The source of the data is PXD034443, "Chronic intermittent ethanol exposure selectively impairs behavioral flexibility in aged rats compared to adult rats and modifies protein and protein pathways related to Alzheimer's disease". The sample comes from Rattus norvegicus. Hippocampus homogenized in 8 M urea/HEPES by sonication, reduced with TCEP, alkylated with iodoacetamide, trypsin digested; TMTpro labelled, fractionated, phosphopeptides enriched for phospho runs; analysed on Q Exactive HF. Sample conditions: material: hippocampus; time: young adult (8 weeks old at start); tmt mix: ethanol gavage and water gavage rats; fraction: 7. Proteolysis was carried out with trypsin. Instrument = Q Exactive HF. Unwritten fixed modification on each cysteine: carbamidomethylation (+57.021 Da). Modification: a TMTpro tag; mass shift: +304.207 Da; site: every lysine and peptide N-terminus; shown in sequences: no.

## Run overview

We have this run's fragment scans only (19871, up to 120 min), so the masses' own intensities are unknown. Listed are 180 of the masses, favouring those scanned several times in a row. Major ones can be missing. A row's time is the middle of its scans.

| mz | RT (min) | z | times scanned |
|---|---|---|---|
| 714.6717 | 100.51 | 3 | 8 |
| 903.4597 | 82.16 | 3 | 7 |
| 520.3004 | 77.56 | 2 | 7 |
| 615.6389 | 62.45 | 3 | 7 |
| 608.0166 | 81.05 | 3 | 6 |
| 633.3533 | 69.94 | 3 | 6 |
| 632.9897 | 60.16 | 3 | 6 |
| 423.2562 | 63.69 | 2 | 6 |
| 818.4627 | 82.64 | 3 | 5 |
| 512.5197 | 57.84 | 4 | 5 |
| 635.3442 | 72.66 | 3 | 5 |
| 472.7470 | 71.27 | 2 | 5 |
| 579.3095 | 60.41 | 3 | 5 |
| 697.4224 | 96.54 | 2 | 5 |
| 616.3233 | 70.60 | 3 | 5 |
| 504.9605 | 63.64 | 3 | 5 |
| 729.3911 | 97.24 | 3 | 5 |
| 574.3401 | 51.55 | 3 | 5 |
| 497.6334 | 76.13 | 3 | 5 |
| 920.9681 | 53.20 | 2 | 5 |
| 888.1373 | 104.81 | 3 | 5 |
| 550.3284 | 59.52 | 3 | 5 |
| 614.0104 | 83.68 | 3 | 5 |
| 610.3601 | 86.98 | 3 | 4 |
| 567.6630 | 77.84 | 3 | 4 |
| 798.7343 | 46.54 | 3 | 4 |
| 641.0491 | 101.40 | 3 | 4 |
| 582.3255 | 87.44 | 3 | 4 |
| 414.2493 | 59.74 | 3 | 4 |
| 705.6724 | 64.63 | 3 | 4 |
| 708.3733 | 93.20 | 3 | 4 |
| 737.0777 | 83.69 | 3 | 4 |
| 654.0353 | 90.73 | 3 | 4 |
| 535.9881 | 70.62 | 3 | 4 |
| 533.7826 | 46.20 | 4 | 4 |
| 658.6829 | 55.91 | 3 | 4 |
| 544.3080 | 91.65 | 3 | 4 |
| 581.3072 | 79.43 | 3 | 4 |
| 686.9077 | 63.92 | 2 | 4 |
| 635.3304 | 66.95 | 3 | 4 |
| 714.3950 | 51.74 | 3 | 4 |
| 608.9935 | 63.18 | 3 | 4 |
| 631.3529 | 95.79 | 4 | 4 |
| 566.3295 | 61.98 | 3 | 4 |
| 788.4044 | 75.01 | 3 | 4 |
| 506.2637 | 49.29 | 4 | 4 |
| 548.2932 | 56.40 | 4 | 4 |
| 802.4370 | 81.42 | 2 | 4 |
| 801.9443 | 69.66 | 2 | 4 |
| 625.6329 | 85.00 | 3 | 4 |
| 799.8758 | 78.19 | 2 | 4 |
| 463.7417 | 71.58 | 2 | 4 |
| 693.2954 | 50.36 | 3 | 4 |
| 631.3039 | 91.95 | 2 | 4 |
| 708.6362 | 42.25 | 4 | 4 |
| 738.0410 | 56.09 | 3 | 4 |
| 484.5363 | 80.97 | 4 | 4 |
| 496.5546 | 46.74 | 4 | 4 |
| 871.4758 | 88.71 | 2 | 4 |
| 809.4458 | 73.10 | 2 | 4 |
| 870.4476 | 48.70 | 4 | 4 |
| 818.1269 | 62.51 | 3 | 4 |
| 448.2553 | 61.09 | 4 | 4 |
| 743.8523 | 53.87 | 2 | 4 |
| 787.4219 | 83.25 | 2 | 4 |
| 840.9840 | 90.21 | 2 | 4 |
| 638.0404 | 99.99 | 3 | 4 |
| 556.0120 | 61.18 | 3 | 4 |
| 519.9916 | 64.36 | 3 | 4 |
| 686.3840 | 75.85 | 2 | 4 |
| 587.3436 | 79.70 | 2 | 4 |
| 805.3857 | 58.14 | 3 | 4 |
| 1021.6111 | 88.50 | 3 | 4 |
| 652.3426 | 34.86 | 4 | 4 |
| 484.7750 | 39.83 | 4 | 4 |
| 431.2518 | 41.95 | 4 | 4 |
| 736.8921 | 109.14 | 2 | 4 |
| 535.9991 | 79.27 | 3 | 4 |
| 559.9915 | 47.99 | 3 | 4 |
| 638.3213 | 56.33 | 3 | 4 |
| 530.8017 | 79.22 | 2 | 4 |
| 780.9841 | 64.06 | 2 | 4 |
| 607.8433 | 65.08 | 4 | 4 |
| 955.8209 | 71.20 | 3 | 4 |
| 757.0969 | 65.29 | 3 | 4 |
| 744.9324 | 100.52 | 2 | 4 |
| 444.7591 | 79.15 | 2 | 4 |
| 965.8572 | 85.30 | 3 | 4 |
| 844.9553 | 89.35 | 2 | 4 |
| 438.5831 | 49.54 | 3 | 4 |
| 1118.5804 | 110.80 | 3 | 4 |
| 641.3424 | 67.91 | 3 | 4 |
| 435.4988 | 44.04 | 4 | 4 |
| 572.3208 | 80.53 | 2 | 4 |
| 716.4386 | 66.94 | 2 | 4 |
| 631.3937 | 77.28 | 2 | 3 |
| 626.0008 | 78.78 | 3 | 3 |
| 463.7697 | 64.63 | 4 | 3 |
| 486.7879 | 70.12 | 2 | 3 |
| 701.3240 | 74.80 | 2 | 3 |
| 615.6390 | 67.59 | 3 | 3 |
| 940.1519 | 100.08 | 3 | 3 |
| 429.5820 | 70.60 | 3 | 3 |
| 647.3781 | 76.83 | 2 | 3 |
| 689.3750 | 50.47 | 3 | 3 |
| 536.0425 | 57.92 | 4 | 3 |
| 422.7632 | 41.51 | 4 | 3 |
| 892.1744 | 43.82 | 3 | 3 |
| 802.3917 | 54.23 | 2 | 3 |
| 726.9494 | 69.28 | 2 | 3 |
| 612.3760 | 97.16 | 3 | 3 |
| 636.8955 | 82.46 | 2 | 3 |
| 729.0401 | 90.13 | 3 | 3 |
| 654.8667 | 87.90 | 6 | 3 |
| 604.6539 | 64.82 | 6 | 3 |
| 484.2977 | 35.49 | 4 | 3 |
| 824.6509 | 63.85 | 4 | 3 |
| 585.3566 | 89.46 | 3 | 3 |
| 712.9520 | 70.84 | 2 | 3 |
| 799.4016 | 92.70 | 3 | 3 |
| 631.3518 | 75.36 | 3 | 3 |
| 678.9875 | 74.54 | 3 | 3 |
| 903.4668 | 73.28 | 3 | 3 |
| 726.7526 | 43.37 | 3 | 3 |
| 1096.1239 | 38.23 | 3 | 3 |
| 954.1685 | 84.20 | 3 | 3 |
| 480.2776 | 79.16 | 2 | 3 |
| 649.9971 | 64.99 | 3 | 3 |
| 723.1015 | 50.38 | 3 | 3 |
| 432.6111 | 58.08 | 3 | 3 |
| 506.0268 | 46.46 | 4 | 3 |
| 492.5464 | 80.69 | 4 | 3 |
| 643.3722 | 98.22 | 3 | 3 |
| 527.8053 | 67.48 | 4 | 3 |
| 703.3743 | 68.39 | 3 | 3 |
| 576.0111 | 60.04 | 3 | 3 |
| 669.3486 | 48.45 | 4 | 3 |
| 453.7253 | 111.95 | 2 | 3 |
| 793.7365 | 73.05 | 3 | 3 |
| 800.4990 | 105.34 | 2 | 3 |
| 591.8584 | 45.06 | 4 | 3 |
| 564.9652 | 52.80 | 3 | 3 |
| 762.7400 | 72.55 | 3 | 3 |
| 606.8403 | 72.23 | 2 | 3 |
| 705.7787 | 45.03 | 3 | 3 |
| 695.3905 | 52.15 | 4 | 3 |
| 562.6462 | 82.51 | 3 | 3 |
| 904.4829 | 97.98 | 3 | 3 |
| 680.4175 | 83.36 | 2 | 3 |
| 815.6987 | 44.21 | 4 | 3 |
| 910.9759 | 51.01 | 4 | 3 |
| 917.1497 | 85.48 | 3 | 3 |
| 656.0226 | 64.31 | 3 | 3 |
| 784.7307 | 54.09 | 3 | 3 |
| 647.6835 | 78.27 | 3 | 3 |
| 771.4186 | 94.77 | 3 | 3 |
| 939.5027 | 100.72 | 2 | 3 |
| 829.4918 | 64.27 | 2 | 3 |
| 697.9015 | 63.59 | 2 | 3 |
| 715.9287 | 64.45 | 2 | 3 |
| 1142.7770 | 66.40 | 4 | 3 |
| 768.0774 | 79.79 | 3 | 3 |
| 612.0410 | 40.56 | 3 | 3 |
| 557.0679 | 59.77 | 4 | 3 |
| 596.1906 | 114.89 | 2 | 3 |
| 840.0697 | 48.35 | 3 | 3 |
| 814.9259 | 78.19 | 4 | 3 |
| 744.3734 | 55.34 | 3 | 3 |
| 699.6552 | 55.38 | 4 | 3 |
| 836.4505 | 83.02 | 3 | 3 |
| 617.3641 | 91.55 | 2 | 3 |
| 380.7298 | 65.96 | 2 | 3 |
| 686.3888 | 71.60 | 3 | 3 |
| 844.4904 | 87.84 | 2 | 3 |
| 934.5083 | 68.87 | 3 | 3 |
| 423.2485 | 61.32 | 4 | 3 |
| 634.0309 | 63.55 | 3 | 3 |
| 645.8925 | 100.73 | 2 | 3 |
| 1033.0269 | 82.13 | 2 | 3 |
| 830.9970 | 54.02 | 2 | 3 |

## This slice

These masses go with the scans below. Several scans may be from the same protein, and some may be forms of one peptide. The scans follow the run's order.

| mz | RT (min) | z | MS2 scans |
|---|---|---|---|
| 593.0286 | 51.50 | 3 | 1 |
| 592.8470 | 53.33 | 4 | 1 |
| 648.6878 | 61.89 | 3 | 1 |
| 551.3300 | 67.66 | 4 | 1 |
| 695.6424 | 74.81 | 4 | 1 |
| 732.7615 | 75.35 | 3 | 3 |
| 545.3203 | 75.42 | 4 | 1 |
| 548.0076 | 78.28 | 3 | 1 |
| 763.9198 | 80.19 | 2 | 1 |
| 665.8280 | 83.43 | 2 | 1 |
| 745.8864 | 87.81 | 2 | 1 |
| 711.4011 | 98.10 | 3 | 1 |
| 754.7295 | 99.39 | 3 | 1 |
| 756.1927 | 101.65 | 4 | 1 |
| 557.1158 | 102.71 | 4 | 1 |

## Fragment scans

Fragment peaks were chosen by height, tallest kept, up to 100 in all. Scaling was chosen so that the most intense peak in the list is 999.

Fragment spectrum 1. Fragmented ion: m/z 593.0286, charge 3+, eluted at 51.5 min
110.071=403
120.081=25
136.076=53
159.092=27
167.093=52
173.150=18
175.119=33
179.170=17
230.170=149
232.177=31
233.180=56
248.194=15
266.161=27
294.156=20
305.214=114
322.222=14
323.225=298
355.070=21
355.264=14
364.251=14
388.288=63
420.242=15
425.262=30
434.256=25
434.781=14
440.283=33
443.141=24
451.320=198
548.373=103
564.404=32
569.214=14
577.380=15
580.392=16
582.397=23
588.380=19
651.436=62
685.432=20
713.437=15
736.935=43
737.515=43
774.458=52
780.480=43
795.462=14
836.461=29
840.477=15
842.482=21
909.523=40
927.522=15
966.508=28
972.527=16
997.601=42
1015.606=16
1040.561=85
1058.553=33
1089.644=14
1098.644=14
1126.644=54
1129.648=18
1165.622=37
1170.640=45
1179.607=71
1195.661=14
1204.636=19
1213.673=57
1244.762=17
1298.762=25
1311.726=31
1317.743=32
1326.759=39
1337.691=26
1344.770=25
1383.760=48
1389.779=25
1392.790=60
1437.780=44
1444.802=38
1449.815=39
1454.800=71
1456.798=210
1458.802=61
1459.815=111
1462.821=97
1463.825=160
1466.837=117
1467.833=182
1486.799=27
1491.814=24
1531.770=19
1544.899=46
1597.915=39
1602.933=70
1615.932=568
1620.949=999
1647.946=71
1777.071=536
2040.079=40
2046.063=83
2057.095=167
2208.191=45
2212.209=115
Fragment annotation: y(1) = 451.320 | y(2) = 564.404 | y(3) = 651.436 | y(4) = 780.480 | y(5) = 909.523 | y(6) = 1040.561 | b(1) = 737.515 | b(2)++ = 434.781 | b(3) = 997.601 | b(4) = 1126.644 | b(5) = 1213.673 | b(6) = 1326.759 | b(5)-H2O = 1195.661 | a(4) = 1098.644 | a(6) = 1298.762 | prec = 1777.071 | intact tag = 305.214
Match: KMEESLK (confidence 90%)

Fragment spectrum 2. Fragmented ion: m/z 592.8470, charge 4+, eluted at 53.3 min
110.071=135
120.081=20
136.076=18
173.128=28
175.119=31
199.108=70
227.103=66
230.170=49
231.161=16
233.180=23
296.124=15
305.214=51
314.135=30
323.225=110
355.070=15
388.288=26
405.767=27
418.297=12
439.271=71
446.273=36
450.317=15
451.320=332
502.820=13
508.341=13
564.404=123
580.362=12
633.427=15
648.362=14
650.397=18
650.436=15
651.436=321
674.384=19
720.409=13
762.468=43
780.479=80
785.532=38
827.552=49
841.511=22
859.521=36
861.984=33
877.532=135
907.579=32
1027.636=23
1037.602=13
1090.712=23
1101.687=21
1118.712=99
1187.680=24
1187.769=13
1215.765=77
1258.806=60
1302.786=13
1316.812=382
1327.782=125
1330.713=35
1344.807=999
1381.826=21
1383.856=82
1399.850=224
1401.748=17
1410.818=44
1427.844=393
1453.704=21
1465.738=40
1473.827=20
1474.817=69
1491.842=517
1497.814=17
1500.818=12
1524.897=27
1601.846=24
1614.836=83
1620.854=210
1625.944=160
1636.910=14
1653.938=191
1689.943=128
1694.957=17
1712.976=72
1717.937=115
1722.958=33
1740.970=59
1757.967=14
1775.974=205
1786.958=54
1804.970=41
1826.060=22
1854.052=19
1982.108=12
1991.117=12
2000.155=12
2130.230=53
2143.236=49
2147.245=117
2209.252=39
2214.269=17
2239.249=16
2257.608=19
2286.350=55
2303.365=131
Fragment annotation: y(1) = 451.320 | y(2) = 564.404 | y(3) = 651.436 | y(4) = 780.479 | y(5) = 877.532 | y(5)++ = 439.271 | b(1)++ = 231.161 | b(4) = 827.552 | b(7) = 1118.712 | b(8) = 1215.765 | b(9) = 1344.807 | b(10) = 1491.842 | b(12) = 1717.937 | b(13) = 1804.970 | y(3)-H2O = 633.427 | y(4)-H2O = 762.468 | y(5)-H2O = 859.521 | b(4)-NH3++ = 405.767 | b(5)-NH3 = 907.579 | b(6)-NH3++ = 502.820 | b(7)-NH3 = 1101.687 | b(9)-NH3 = 1327.782 | b(10)-CH4SO = 1427.844 | b(10)-H2O = 1473.827 | b(10)-NH3 = 1474.817 | b(11)-CH4SO = 1524.897 | b(12)-CH4SO = 1653.938 | b(13)-CH4SO = 1740.970 | b(13)-H2O = 1786.958 | b(14)-CH4SO = 1854.052 | a(7) = 1090.712 | a(8) = 1187.769 | a(9) = 1316.812 | a(12) = 1689.943 | int PE-CO = 199.108 | int PE = 227.103 | int PES-H2O = 296.124 | int PES = 314.135 | intact tag = 305.214
Match: RLPRPPPPEM(ox)PESLK (confidence 95%)

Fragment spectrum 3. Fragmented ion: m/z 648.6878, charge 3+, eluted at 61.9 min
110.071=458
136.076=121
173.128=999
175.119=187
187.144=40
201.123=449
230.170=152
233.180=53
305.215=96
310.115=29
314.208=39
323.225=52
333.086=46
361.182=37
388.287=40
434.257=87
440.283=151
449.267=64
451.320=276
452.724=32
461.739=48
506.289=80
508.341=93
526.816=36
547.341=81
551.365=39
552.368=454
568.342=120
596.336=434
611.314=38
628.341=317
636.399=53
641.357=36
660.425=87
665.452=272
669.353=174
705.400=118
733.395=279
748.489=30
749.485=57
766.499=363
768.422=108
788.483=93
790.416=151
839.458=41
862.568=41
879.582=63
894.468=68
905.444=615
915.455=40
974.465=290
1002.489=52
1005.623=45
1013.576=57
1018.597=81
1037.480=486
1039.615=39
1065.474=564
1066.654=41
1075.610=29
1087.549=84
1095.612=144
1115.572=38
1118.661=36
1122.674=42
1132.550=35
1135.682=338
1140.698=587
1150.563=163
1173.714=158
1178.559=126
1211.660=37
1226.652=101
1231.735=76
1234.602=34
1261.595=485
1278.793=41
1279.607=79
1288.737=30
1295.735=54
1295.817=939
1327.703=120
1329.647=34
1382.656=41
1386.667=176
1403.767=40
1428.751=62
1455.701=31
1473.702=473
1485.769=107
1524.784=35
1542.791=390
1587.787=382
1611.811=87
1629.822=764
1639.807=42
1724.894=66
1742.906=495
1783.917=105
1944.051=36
Fragment annotation: y(1) = 451.320 | y(2) = 552.368 | y(3) = 665.452 | y(4) = 766.499 | y(5) = 879.582 | y(6) = 1039.615 | y(8) = 1211.660 | b(2) = 449.267 | b(3) = 596.336 | b(4) = 733.395 | b(5) = 790.416 | b(6) = 905.444 | b(7) = 1065.474 | b(8) = 1178.559 | b(9) = 1279.607 | y(4)-H2O = 748.489 | b(9)-H2O = 1261.595 | a(3) = 568.342 | a(4) = 705.400 | a(7) = 1037.480 | a(8) = 1150.563 | prec = 1944.051 | int HGD = 310.115 | int GDC = 333.086 | immonium H = 110.071 | intact tag = 305.215
Match: SGFHGDCLTLTK (confidence 99%)

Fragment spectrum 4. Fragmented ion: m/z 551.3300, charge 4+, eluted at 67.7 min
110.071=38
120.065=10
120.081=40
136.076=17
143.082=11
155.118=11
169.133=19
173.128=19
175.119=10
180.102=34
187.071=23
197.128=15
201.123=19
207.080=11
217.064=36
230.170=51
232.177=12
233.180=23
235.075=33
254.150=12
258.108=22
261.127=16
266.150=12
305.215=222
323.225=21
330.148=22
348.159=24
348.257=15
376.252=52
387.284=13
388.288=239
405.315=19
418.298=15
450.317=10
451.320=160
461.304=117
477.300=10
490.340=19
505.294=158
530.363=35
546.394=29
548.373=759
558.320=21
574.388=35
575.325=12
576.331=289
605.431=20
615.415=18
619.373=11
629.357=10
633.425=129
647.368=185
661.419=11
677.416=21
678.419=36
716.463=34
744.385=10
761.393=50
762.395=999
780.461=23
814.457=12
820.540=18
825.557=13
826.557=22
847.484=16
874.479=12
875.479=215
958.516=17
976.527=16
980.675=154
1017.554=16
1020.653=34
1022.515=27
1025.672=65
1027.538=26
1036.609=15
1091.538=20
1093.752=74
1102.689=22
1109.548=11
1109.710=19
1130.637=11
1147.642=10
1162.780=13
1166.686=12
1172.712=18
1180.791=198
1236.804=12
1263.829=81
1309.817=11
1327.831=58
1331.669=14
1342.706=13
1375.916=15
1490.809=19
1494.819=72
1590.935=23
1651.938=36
Fragment annotation: y(1) = 451.320 | y(2) = 548.373 | y(3) = 980.675 | y(4) = 1093.752 | y(5) = 1180.791 | y(6) = 1327.831 | b(1) = 376.252 | b(2) = 505.294 | b(3) = 576.331 | b(4) = 647.368 | b(5) = 762.395 | b(6) = 875.479 | b(7) = 1022.515 | b(8) = 1109.548 | y(2)-H2O = 530.363 | y(5)-H2O = 1162.780 | y(6)-CH4SO = 1263.829 | y(6)-H2O = 1309.817 | b(3)-H2O = 558.320 | b(4)-H2O = 629.357 | b(5)-H2O = 744.385 | b(7)-CH4SO = 958.516 | b(8)-H2O = 1091.538 | b(10)-CH4SO = 1590.935 | a(1) = 348.257 | a(2) = 477.300 | a(4) = 619.373 | a(6) = 847.484 | int AA = 143.082 | int SL-CO = 173.128 | int AD = 187.071 | int SL = 201.123 | int M(ox)S-CO = 207.080 | int M(ox)S-H2O = 217.064 | int M(ox)S = 235.075 | int AAD = 258.108 | int LM(ox) = 261.127 | int LM(ox)S-H2O = 330.148 | int LM(ox)S = 348.159 | int LK = 546.394 | int SLK-H2O = 615.415 | int SLK = 633.425 | int M(ox)SLK = 780.461 | intact tag = 305.215
Match: AEAADLM(ox)SLKPK (confidence 99%)

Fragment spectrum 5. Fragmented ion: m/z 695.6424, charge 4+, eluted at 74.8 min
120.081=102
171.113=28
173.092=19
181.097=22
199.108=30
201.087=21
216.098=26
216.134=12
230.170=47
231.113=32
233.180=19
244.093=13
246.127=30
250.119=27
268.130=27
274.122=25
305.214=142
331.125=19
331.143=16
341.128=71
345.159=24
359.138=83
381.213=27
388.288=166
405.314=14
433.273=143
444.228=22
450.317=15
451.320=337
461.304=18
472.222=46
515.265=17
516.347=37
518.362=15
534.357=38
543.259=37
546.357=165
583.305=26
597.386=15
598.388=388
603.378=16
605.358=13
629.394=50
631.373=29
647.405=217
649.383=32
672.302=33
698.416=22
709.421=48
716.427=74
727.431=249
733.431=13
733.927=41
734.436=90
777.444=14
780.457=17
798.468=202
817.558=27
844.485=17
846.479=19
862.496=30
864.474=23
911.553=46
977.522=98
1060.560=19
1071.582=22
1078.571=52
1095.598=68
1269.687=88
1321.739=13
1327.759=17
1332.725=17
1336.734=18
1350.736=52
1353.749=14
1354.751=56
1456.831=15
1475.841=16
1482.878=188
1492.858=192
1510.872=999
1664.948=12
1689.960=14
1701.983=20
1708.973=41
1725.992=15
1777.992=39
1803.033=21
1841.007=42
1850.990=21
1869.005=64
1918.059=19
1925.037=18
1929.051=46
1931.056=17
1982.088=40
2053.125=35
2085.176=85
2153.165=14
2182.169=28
Fragment annotation: y(1) = 451.320 | y(2) = 598.388 | y(3) = 727.431 | y(4) = 798.468 | y(5) = 911.553 | y(6) = 1071.582 | y(8) = 1269.687 | y(9) = 1701.983 | y(10) = 1803.033 | y(11) = 1918.059 | b(1) = 433.273 | b(2) = 546.357 | b(3) = 647.405 | b(4) = 734.436 | b(5) = 862.496 | b(6) = 977.522 | b(7) = 1078.571 | b(8) = 1510.872 | b(10) = 1708.973 | b(11) = 1869.005 | b(12) = 1982.088 | b(13) = 2053.125 | b(14) = 2182.169 | y(3)-H2O = 709.421 | y(4)-H2O = 780.457 | b(3)-H2O = 629.394 | b(4)-H2O = 716.427 | b(5)-H2O = 844.485 | b(7)-H2O = 1060.560 | b(8)-H2O = 1492.858 | b(10)-NH3++ = 846.479 | b(11)-H2O = 1850.990 | a(2) = 518.362 | a(8) = 1482.878 | a(11) = 1841.007 | int PT-CO = 171.113 | int AE-CO = 173.092 | int PT-H2O = 181.097 | int PT = 199.108 | int AE = 201.087 | int SQ = 216.098 | int QD = 244.093 | int CL-CO = 246.127 | int CL = 274.122 | int SQD = 331.125 | int PTC-H2O = 341.128 | int CLA = 345.159 | int PTC = 359.138 | int PTCL = 472.222 | int TK-H2O = 516.347 | int TK = 534.357 | int PTCLA = 543.259 | int DTK-H2O = 631.373 | int DTK = 649.383 | int PTCLAE = 672.302 | int QDTK = 777.444 | immonium F = 120.081 | intact tag = 305.214
Match: QLTSQDTKPTCLAEFK (confidence 99%)

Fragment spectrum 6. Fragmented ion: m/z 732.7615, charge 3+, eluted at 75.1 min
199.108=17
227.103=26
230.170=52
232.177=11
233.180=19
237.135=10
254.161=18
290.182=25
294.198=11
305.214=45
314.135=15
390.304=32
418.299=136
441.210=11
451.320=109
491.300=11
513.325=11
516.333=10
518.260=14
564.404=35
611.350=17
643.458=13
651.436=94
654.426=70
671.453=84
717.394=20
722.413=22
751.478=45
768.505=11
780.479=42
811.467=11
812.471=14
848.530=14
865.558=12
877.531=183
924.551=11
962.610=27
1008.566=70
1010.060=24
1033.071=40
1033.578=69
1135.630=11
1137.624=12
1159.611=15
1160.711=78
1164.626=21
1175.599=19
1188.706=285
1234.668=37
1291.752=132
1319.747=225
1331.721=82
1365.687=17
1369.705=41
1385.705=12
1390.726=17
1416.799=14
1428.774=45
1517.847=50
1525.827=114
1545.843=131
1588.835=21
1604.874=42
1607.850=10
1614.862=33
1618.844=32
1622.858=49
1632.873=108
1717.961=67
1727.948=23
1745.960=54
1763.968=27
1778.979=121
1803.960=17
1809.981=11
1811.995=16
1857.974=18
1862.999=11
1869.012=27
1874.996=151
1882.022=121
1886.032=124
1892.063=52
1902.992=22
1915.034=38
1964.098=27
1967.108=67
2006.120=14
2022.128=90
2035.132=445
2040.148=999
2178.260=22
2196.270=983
Relative to scan 2, this peptide measures about 172.10 Da lighter. The peaks in common include scan 2's y(1), y(2), y(3), y(4) and y(5). Moved by the same mass: that scan's b(10) to 1319.747 (b(9) here), b(12) to 1545.843 (b(11) here), b(13) to 1632.873 (b(12) here).
Fragment annotation: y(1) = 451.320 | y(2) = 564.404 | y(3) = 651.436 | y(4) = 780.479 | y(5) = 877.531 | y(6) = 1008.566 | y(7) = 1137.624 | y(8) = 1234.668 | y(9) = 1331.721 | y(10) = 1428.774 | y(11) = 1525.827 | y(13) = 1778.979 | b(1) = 418.299 | b(3) = 671.453 | b(4) = 768.505 | b(5) = 865.558 | b(6) = 962.610 | b(8) = 1188.706 | b(9) = 1319.747 | b(10) = 1416.799 | b(11) = 1545.843 | b(12) = 1632.873 | b(13) = 1745.960 | b(3)-NH3 = 654.426 | b(4)-NH3 = 751.478 | b(5)-NH3 = 848.530 | b(12)-H2O = 1614.862 | b(13)-H2O = 1727.948 | a(1) = 390.304 | a(3) = 643.458 | a(8) = 1160.711 | a(9) = 1291.752 | a(11) = 1517.847 | a(12) = 1604.874 | a(13) = 1717.961 | prec = 2196.270 | int PES = 314.135 | int PPPPE = 518.260 | intact tag = 305.214
Match: LPRPPPPEMPESLK (confidence 99%)

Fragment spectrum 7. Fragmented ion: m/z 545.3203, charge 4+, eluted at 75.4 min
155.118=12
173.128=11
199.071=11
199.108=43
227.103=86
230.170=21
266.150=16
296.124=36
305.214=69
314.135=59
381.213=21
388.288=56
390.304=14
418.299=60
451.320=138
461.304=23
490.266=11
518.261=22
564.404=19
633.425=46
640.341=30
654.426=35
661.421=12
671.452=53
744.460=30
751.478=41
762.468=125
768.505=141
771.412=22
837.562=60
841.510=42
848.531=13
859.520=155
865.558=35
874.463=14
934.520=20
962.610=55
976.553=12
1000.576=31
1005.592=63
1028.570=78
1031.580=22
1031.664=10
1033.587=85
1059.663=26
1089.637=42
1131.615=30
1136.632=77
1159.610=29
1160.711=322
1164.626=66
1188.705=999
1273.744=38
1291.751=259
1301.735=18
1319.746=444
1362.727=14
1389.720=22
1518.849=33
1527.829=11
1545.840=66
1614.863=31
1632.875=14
Against scan 6, the neutral mass is about 18.01 Da lighter. Shared peaks include scan 6's b(4), b(5), b(6), b(8), b(9), b(11), y(1) and y(2). Moved by the same mass: scan 6's b(12) to 1614.863, y(3) to 633.425, y(4) to 762.468, y(5) to 859.520.
Fragment annotation: y(1) = 451.320 | y(2) = 564.404 | y(3) = 633.425 | y(4) = 762.468 | y(5) = 859.520 | b(1) = 418.299 | b(3) = 671.452 | b(4) = 768.505 | b(5) = 865.558 | b(6) = 962.610 | b(7) = 1059.663 | b(8) = 1188.705 | b(9) = 1319.746 | b(11) = 1545.840 | b(12) = 1614.863 | y(4)-H2O = 744.460 | y(5)-H2O = 841.510 | b(3)-NH3 = 654.426 | b(4)-NH3 = 751.478 | b(5)-NH3 = 848.531 | b(9)-H2O = 1301.735 | b(11)-H2O = 1527.829 | a(1) = 390.304 | a(5) = 837.562 | a(7) = 1031.664 | a(8) = 1160.711 | a(9) = 1291.751 | prec++ = 1089.637 | int ES(-h2o) = 199.071 | int PE-CO = 199.108 | int PE = 227.103 | int PES(-h2o) = 296.124 | int PPPPE = 518.261 | intact tag = 305.214
Match: LPRPPPPEMPES(-h2o)LK (confidence 85%); none of these (confidence 15%)

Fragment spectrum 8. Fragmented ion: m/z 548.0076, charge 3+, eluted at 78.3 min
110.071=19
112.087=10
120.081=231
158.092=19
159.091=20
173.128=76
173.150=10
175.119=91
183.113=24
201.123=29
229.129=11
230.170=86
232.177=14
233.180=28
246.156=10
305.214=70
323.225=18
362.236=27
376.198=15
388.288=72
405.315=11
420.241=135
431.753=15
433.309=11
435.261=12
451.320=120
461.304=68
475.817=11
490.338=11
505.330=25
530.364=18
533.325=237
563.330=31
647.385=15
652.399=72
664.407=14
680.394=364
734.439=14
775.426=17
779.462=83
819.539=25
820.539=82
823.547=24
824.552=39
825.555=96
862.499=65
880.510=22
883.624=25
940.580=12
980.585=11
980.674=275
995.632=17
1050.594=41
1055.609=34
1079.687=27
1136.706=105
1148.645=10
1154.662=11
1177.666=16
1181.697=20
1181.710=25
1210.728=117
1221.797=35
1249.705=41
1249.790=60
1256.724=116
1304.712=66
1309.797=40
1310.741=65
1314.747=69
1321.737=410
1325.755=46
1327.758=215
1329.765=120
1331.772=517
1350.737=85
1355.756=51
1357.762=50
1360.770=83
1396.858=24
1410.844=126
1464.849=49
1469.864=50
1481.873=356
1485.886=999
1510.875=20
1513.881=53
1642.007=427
Fragment annotation: y(1) = 175.119 | y(2) = 246.156 | y(5) = 563.330 | y(6) = 995.632 | y(7) = 1181.710 | b(1) = 362.236 | b(2) = 461.304 | b(3) = 647.385 | b(4) = 1079.687 | b(5) = 1136.706 | b(6) = 1249.790 | b(7) = 1396.858 | y(1)-NH3 = 158.092 | y(2)-NH3 = 229.129 | y(3)-NH3 = 376.198 | a(2) = 433.309 | a(6) = 1221.797 | prec = 1642.007 | immonium R-NH3 = 112.087 | immonium F = 120.081 | immonium W = 159.091 | intact tag = 305.214
Match: GVWKGLFAR (confidence 90%)

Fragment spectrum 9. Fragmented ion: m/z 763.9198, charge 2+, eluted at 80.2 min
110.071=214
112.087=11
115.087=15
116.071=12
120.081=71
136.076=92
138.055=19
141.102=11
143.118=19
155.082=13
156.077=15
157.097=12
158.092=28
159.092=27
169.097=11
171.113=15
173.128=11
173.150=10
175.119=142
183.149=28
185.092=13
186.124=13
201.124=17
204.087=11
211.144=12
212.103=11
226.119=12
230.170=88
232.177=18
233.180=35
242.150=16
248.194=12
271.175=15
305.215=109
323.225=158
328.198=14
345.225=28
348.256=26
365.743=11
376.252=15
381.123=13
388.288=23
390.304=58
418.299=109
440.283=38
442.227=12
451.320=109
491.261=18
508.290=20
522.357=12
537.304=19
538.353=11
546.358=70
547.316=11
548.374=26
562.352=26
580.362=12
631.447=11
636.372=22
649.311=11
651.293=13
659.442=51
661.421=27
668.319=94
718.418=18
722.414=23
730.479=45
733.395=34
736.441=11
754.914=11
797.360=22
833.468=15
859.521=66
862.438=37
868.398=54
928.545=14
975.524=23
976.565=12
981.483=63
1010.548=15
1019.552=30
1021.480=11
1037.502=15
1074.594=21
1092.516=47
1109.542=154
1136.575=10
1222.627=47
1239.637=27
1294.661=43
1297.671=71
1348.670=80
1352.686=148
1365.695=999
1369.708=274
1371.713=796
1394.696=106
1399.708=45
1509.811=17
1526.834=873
Fragment annotation: y(1) = 175.119 | y(3) = 345.225 | y(4) = 508.290 | y(5) = 668.319 | y(6) = 797.360 | y(7) = 868.398 | y(8) = 981.483 | y(9) = 1109.542 | b(1) = 418.299 | b(2) = 546.358 | b(3) = 659.442 | b(4) = 730.479 | b(5) = 859.521 | b(6) = 1019.552 | b(8) = 1239.637 | y(1)-NH3 = 158.092 | y(2)-NH3 = 271.175 | y(3)-NH3 = 328.198 | y(4)-NH3 = 491.261 | y(5)-NH3 = 651.293 | y(9)-NH3 = 1092.516 | a(1) = 390.304 | a(3) = 631.447 | prec-H2O++ = 754.914 | prec = 1526.834 | int CYG = 381.123 | int QLAE = 442.227 | immonium R-NH3 = 112.087 | immonium Y = 136.076 | intact tag = 305.215
Match: IQLAECYGLR (confidence 99%)

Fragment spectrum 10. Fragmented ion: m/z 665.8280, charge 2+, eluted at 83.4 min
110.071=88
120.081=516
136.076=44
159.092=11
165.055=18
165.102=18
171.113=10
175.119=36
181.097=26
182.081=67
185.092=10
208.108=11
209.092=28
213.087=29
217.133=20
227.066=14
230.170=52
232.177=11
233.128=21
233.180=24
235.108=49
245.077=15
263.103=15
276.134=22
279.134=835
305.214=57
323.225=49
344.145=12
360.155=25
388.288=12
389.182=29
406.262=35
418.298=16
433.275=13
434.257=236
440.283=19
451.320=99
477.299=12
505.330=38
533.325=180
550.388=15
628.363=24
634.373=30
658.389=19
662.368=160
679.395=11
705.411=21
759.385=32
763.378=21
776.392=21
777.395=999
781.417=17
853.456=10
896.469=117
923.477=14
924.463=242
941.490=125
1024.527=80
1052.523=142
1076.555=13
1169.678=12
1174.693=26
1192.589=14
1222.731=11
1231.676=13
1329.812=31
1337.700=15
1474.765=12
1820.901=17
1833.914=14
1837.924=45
Fragment annotation: y(1) = 182.081 | y(2) = 279.134 | b(1) = 434.257 | b(2) = 533.325 | b(3) = 662.368 | b(4) = 777.395 | b(5) = 924.463 | b(6) = 1052.523 | y(3)-H2O = 389.182 | b(4)-H2O = 759.385 | a(1) = 406.262 | a(2) = 505.330 | a(3) = 634.373 | a(5) = 896.469 | a(6) = 1024.527 | int ED-H2O = 227.066 | int DF-CO = 235.108 | int ED = 245.077 | int DF = 263.103 | int FQ = 276.134 | int VED = 344.145 | immonium F = 120.081 | immonium Y = 136.076 | intact tag = 305.214
Match: EVEDFQPY (confidence 99%)

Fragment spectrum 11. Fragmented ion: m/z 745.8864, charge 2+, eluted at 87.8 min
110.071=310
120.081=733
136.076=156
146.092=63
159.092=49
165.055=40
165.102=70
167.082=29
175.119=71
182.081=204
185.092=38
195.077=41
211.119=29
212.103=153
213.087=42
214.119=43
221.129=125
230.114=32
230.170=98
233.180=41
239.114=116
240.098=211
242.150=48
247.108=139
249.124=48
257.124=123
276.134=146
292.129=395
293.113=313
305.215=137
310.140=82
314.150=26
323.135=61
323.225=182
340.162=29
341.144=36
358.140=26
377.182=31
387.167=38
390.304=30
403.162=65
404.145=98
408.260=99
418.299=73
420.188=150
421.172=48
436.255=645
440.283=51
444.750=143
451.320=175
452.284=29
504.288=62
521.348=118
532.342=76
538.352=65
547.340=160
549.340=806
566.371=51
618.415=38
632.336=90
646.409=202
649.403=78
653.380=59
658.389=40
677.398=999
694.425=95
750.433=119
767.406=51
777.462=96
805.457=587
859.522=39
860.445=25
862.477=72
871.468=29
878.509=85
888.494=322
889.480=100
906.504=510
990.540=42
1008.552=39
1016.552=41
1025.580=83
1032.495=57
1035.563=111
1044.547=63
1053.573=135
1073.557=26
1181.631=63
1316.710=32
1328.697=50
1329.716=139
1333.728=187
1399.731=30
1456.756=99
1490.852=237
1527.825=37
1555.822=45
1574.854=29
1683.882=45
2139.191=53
Fragment annotation: y(1) = 182.081 | y(2) = 310.140 | b(1) = 436.255 | b(2) = 549.340 | b(3) = 677.398 | b(4) = 805.457 | b(5) = 906.504 | b(6) = 1053.573 | b(7) = 1181.631 | y(2)-H2O = 292.129 | y(2)-NH3 = 293.113 | y(3)-H2O = 420.188 | y(3)-NH3 = 421.172 | b(5)-H2O = 888.494 | b(5)-NH3 = 889.480 | b(6)-H2O = 1035.563 | a(1) = 408.260 | a(2) = 521.348 | a(3) = 649.403 | a(4) = 777.462 | a(5) = 878.509 | a(6) = 1025.580 | int QT-H2O = 212.103 | int TF-CO = 221.129 | int QT = 230.114 | int IQ = 242.150 | int TF = 249.124 | int QQ = 257.124 | int FQ = 276.134 | int QTF = 377.182 | immonium F = 120.081 | immonium Y = 136.076 | intact tag = 305.215
Match: MIQQTFQQY (confidence 99%)

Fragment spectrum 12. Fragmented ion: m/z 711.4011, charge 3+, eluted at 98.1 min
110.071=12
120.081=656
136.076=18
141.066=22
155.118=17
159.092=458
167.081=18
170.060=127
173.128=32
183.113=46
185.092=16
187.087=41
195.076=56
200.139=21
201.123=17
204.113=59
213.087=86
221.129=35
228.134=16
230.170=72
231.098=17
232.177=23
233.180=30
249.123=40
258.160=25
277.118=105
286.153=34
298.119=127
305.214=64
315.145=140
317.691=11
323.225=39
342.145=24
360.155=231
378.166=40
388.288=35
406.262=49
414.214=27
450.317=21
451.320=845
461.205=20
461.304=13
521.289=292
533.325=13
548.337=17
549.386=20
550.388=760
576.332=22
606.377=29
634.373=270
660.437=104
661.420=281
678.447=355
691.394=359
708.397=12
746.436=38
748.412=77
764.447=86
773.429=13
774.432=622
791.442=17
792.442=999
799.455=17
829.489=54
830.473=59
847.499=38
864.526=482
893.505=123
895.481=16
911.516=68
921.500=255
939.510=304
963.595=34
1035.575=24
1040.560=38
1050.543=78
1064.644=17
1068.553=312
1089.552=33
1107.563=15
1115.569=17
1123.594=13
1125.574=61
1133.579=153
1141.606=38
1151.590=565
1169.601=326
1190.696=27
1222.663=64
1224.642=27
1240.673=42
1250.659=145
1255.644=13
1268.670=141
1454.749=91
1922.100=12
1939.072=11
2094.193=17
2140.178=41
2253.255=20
Fragment annotation: y(1) = 451.320 | y(2) = 550.388 | y(3) = 678.447 | y(4) = 864.526 | y(5) = 963.595 | y(6) = 1064.644 | b(1) = 406.262 | b(2) = 521.289 | b(3) = 634.373 | b(4) = 691.394 | b(5) = 792.442 | b(6) = 939.510 | b(7) = 1068.553 | b(8) = 1169.601 | b(9) = 1268.670 | b(10) = 1454.749 | y(3)-H2O = 660.437 | y(3)-NH3 = 661.420 | y(4)-NH3 = 847.499 | b(5)-H2O = 774.432 | b(6)-H2O = 921.500 | b(7)-H2O = 1050.543 | b(8)-H2O = 1151.590 | b(9)-H2O = 1250.659 | a(3) = 606.377 | a(5) = 764.447 | a(6) = 911.516 | a(7) = 1040.560 | a(8) = 1141.606 | a(9) = 1240.673 | int TV-CO = 173.128 | int TV-H2O = 183.113 | int QV-CO = 200.139 | int TV = 201.123 | int ET-H2O = 213.087 | int TF-CO = 221.129 | int QV = 228.134 | int ET = 231.098 | int TF = 249.123 | int VW-CO = 258.160 | int FE = 277.118 | int VW = 286.153 | int WQ = 315.145 | int TFE-H2O = 360.155 | int TFE = 378.166 | int VWQ = 414.214 | immonium F = 120.081 | immonium W = 159.092 | intact tag = 305.214
Match: TDIGTFETVWQVK (confidence 99%)

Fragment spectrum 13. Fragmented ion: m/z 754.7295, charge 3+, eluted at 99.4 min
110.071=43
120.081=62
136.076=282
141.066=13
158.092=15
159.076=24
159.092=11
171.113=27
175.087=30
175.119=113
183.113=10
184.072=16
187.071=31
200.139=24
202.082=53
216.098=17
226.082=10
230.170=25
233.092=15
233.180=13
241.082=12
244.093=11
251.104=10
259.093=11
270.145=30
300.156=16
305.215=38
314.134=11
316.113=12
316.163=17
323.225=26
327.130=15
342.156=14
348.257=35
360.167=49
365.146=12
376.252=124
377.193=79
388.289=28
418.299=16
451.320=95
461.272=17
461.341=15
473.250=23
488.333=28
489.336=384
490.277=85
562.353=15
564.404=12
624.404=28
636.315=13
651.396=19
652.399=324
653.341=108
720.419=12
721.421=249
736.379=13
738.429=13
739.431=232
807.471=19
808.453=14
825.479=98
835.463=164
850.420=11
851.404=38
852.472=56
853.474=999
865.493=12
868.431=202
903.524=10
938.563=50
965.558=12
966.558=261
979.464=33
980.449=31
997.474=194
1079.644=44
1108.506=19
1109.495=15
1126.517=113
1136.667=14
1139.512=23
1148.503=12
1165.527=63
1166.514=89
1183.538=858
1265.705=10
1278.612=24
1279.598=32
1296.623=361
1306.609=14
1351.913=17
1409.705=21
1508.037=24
Fragment annotation: y(1) = 175.119 | y(2) = 377.193 | y(3) = 490.277 | y(4) = 653.341 | y(6) = 868.431 | y(7) = 997.474 | y(8) = 1126.517 | y(9) = 1183.538 | y(10) = 1296.623 | y(11) = 1409.705 | b(1) = 376.252 | b(2) = 489.336 | b(3) = 652.399 | b(4) = 739.431 | b(5) = 853.474 | b(6) = 966.558 | b(7) = 1079.644 | b(8) = 1136.667 | b(9) = 1265.705 | y(1)-NH3 = 158.092 | y(2)-NH3 = 360.167 | y(3)-NH3 = 473.250 | y(4)-NH3 = 636.315 | y(5)-H2O = 736.379 | y(6)-H2O = 850.420 | y(6)-NH3 = 851.404 | y(7)-H2O = 979.464 | y(7)-NH3 = 980.449 | y(8)-H2O = 1108.506 | y(8)-NH3 = 1109.495 | y(9)-H2O = 1165.527 | y(9)-NH3 = 1166.514 | y(10)-H2O = 1278.612 | y(10)-NH3 = 1279.598 | b(4)-H2O = 721.421 | b(5)-H2O = 835.463 | a(1) = 348.257 | a(2) = 461.341 | a(3) = 624.404 | a(5) = 825.479 | a(6) = 938.563 | int GE-CO = 159.076 | int LG = 171.113 | int SN-H2O = 184.072 | int GE = 187.071 | int SN = 202.082 | int NT = 216.098 | int EN-H2O = 226.082 | int YS-H2O = 233.092 | int EE-H2O = 241.082 | int EN = 244.093 | int YS = 251.104 | int EE = 259.093 | int LGE = 300.156 | int GEE = 316.113 | int LW(ox) = 316.163 | int YSN = 365.146 | immonium Y = 136.076 | immonium W = 159.092 | intact tag = 305.215
Match: ALYSNILGEENTYLW(ox)R (confidence 90%)

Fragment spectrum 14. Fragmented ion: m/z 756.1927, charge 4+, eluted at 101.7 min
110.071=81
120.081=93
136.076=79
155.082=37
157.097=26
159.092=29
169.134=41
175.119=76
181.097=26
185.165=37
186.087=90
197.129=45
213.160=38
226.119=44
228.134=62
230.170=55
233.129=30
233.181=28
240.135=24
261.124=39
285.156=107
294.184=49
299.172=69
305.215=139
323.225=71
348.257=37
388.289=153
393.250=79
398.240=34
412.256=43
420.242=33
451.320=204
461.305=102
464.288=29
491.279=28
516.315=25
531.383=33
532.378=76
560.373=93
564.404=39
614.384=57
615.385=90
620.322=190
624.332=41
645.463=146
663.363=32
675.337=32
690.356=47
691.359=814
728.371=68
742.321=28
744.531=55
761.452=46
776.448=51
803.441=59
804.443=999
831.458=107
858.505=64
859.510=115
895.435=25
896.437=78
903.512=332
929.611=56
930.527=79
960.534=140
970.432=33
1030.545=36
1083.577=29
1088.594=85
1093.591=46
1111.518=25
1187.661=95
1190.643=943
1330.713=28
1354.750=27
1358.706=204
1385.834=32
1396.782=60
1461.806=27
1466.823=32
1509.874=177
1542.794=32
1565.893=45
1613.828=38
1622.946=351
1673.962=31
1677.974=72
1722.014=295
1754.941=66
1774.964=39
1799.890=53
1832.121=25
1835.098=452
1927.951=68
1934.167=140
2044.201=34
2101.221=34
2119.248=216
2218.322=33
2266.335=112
Fragment annotation: y(1) = 175.119 | y(4) = 516.315 | y(5) = 615.385 | y(7) = 831.458 | y(8) = 930.527 | y(9) = 1093.591 | y(10) = 1190.643 | y(11) = 1622.946 | y(12) = 1722.014 | y(13) = 1835.098 | y(14) = 1934.167 | y(16) = 2119.248 | y(17) = 2218.322 | b(1) = 420.242 | b(2) = 491.279 | b(3) = 620.322 | b(4) = 691.359 | b(5) = 804.443 | b(6) = 903.512 | b(7) = 960.534 | b(8) = 1088.594 | b(9) = 1187.661 | b(12) = 1832.121 | y(15)-H2O = 2044.201 | y(16)-H2O = 2101.221 | a(4) = 663.363 | a(5) = 776.448 | int VG = 157.097 | int LV-CO = 185.165 | int GQ = 186.087 | int LV = 213.160 | int QV = 228.134 | int PY-CO = 233.129 | int PY = 261.124 | int VGQ = 285.156 | int LVGQ = 398.240 | int VK = 532.378 | int LVK = 645.463 | int PYVSEV = 675.337 | int VLVK = 744.531 | immonium Y = 136.076 | intact tag = 305.215
Match: DAEALVGQVLVKPYVSEVIVER (confidence 99%)

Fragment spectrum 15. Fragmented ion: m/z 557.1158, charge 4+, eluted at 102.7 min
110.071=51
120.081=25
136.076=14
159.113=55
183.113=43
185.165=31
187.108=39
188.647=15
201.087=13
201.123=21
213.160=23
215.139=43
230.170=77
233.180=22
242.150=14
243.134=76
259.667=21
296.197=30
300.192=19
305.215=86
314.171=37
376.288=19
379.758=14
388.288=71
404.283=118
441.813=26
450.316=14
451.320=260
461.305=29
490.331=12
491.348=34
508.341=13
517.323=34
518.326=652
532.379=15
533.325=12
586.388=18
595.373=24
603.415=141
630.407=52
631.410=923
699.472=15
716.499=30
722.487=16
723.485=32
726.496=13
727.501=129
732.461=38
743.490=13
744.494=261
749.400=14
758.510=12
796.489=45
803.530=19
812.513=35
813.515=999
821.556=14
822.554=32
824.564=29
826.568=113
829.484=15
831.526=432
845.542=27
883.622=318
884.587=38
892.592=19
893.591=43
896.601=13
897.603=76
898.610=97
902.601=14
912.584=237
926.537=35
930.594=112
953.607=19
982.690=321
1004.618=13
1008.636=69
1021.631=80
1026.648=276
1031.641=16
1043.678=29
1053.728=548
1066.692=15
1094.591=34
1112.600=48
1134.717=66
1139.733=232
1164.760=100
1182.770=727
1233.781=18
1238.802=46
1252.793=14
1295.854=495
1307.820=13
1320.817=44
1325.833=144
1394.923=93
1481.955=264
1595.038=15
Fragment annotation: y(1) = 451.320 | y(2) = 883.622 | y(3) = 982.690 | y(4) = 1053.728 | y(5) = 1182.770 | y(6) = 1295.854 | y(7) = 1394.923 | y(8) = 1481.955 | y(9) = 1595.038 | b(1) = 404.283 | b(2) = 518.326 | b(3) = 631.410 | b(4) = 744.494 | b(5) = 831.526 | b(6) = 930.594 | b(7) = 1043.678 | y(5)-H2O = 1164.760 | b(5)-H2O = 813.515 | b(6)-H2O = 912.584 | b(7)-NH3 = 1026.648 | a(1) = 376.288 | a(2) = 490.331 | a(3) = 603.415 | a(4) = 716.499 | a(5) = 803.530 | a(6) = 902.601 | int SV-CO = 159.113 | int LS-H2O = 183.113 | int VL-CO = 185.165 | int SV = 187.108 | int EA = 201.087 | int LS = 201.123 | int VL = 213.160 | int LE-CO = 215.139 | int LE = 243.134 | int LSV = 300.192 | int LEA = 314.171 | int VK = 532.379 | int EAVK = 732.461 | intact tag = 305.215
Match: VNLLSVLEAVKK (confidence 99%)

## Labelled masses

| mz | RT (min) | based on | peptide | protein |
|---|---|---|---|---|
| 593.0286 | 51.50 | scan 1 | KMEESLK | Cog2 |
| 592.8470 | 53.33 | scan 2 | RLPRPPPPEM(ox)PESLK | Slc25a3 |
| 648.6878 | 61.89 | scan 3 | SGFHGDCLTLTK | Psmb1 |
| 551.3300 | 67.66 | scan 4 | AEAADLM(ox)SLKPK | Prxl2a |
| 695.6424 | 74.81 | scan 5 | QLTSQDTKPTCLAEFK | Ptk2b |
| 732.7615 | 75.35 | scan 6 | LPRPPPPEMPESLK | Slc25a3 |
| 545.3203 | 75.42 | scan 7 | LPRPPPPEMPES(-h2o)LK | Slc25a3 |
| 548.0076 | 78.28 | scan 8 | GVWKGLFAR | Slc25a3 |
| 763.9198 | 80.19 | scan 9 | IQLAECYGLR | Ptk2b |
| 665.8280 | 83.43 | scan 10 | EVEDFQPY | Prxl2a |
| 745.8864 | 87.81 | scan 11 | MIQQTFQQY | Ptk2b |
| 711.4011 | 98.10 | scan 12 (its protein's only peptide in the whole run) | TDIGTFETVWQVK | Cnrip1 (rests on one peptide) |
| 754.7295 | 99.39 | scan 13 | ALYSNILGEENTYLW(ox)R | Slc25a3 |
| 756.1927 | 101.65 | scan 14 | DAEALVGQVLVKPYVSEVIVER | Cog2 |
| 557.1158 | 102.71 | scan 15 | VNLLSVLEAVKK | Prxl2a |

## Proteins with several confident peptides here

- Scans 1 and 14: 2 peptides of Conserved oligomeric Golgi complex subunit 2 (Cog2, A6KJ08). These scans cover residues 242-263 and 651-657 of its 730 residues.
- Scans 2, 6, 7, 8 and 13: 4 peptides of Solute carrier family 25 member 3 (Slc25a3, P16036). These scans cover residues 140-155, 304-312 and 335-349 of its 356 residues.
- Scans 4, 10 and 15: 3 peptides of Peroxiredoxin-like 2A (Prxl2a, Q6AXX6). These scans cover residues 90-101, 120-127 and 207-218 of its 229 residues.
- Scans 5, 9 and 11: 3 peptides of Protein-tyrosine kinase 2-beta (Ptk2b, P70600). These scans cover residues 84-93, 230-238 and 288-303 of its 1009 residues.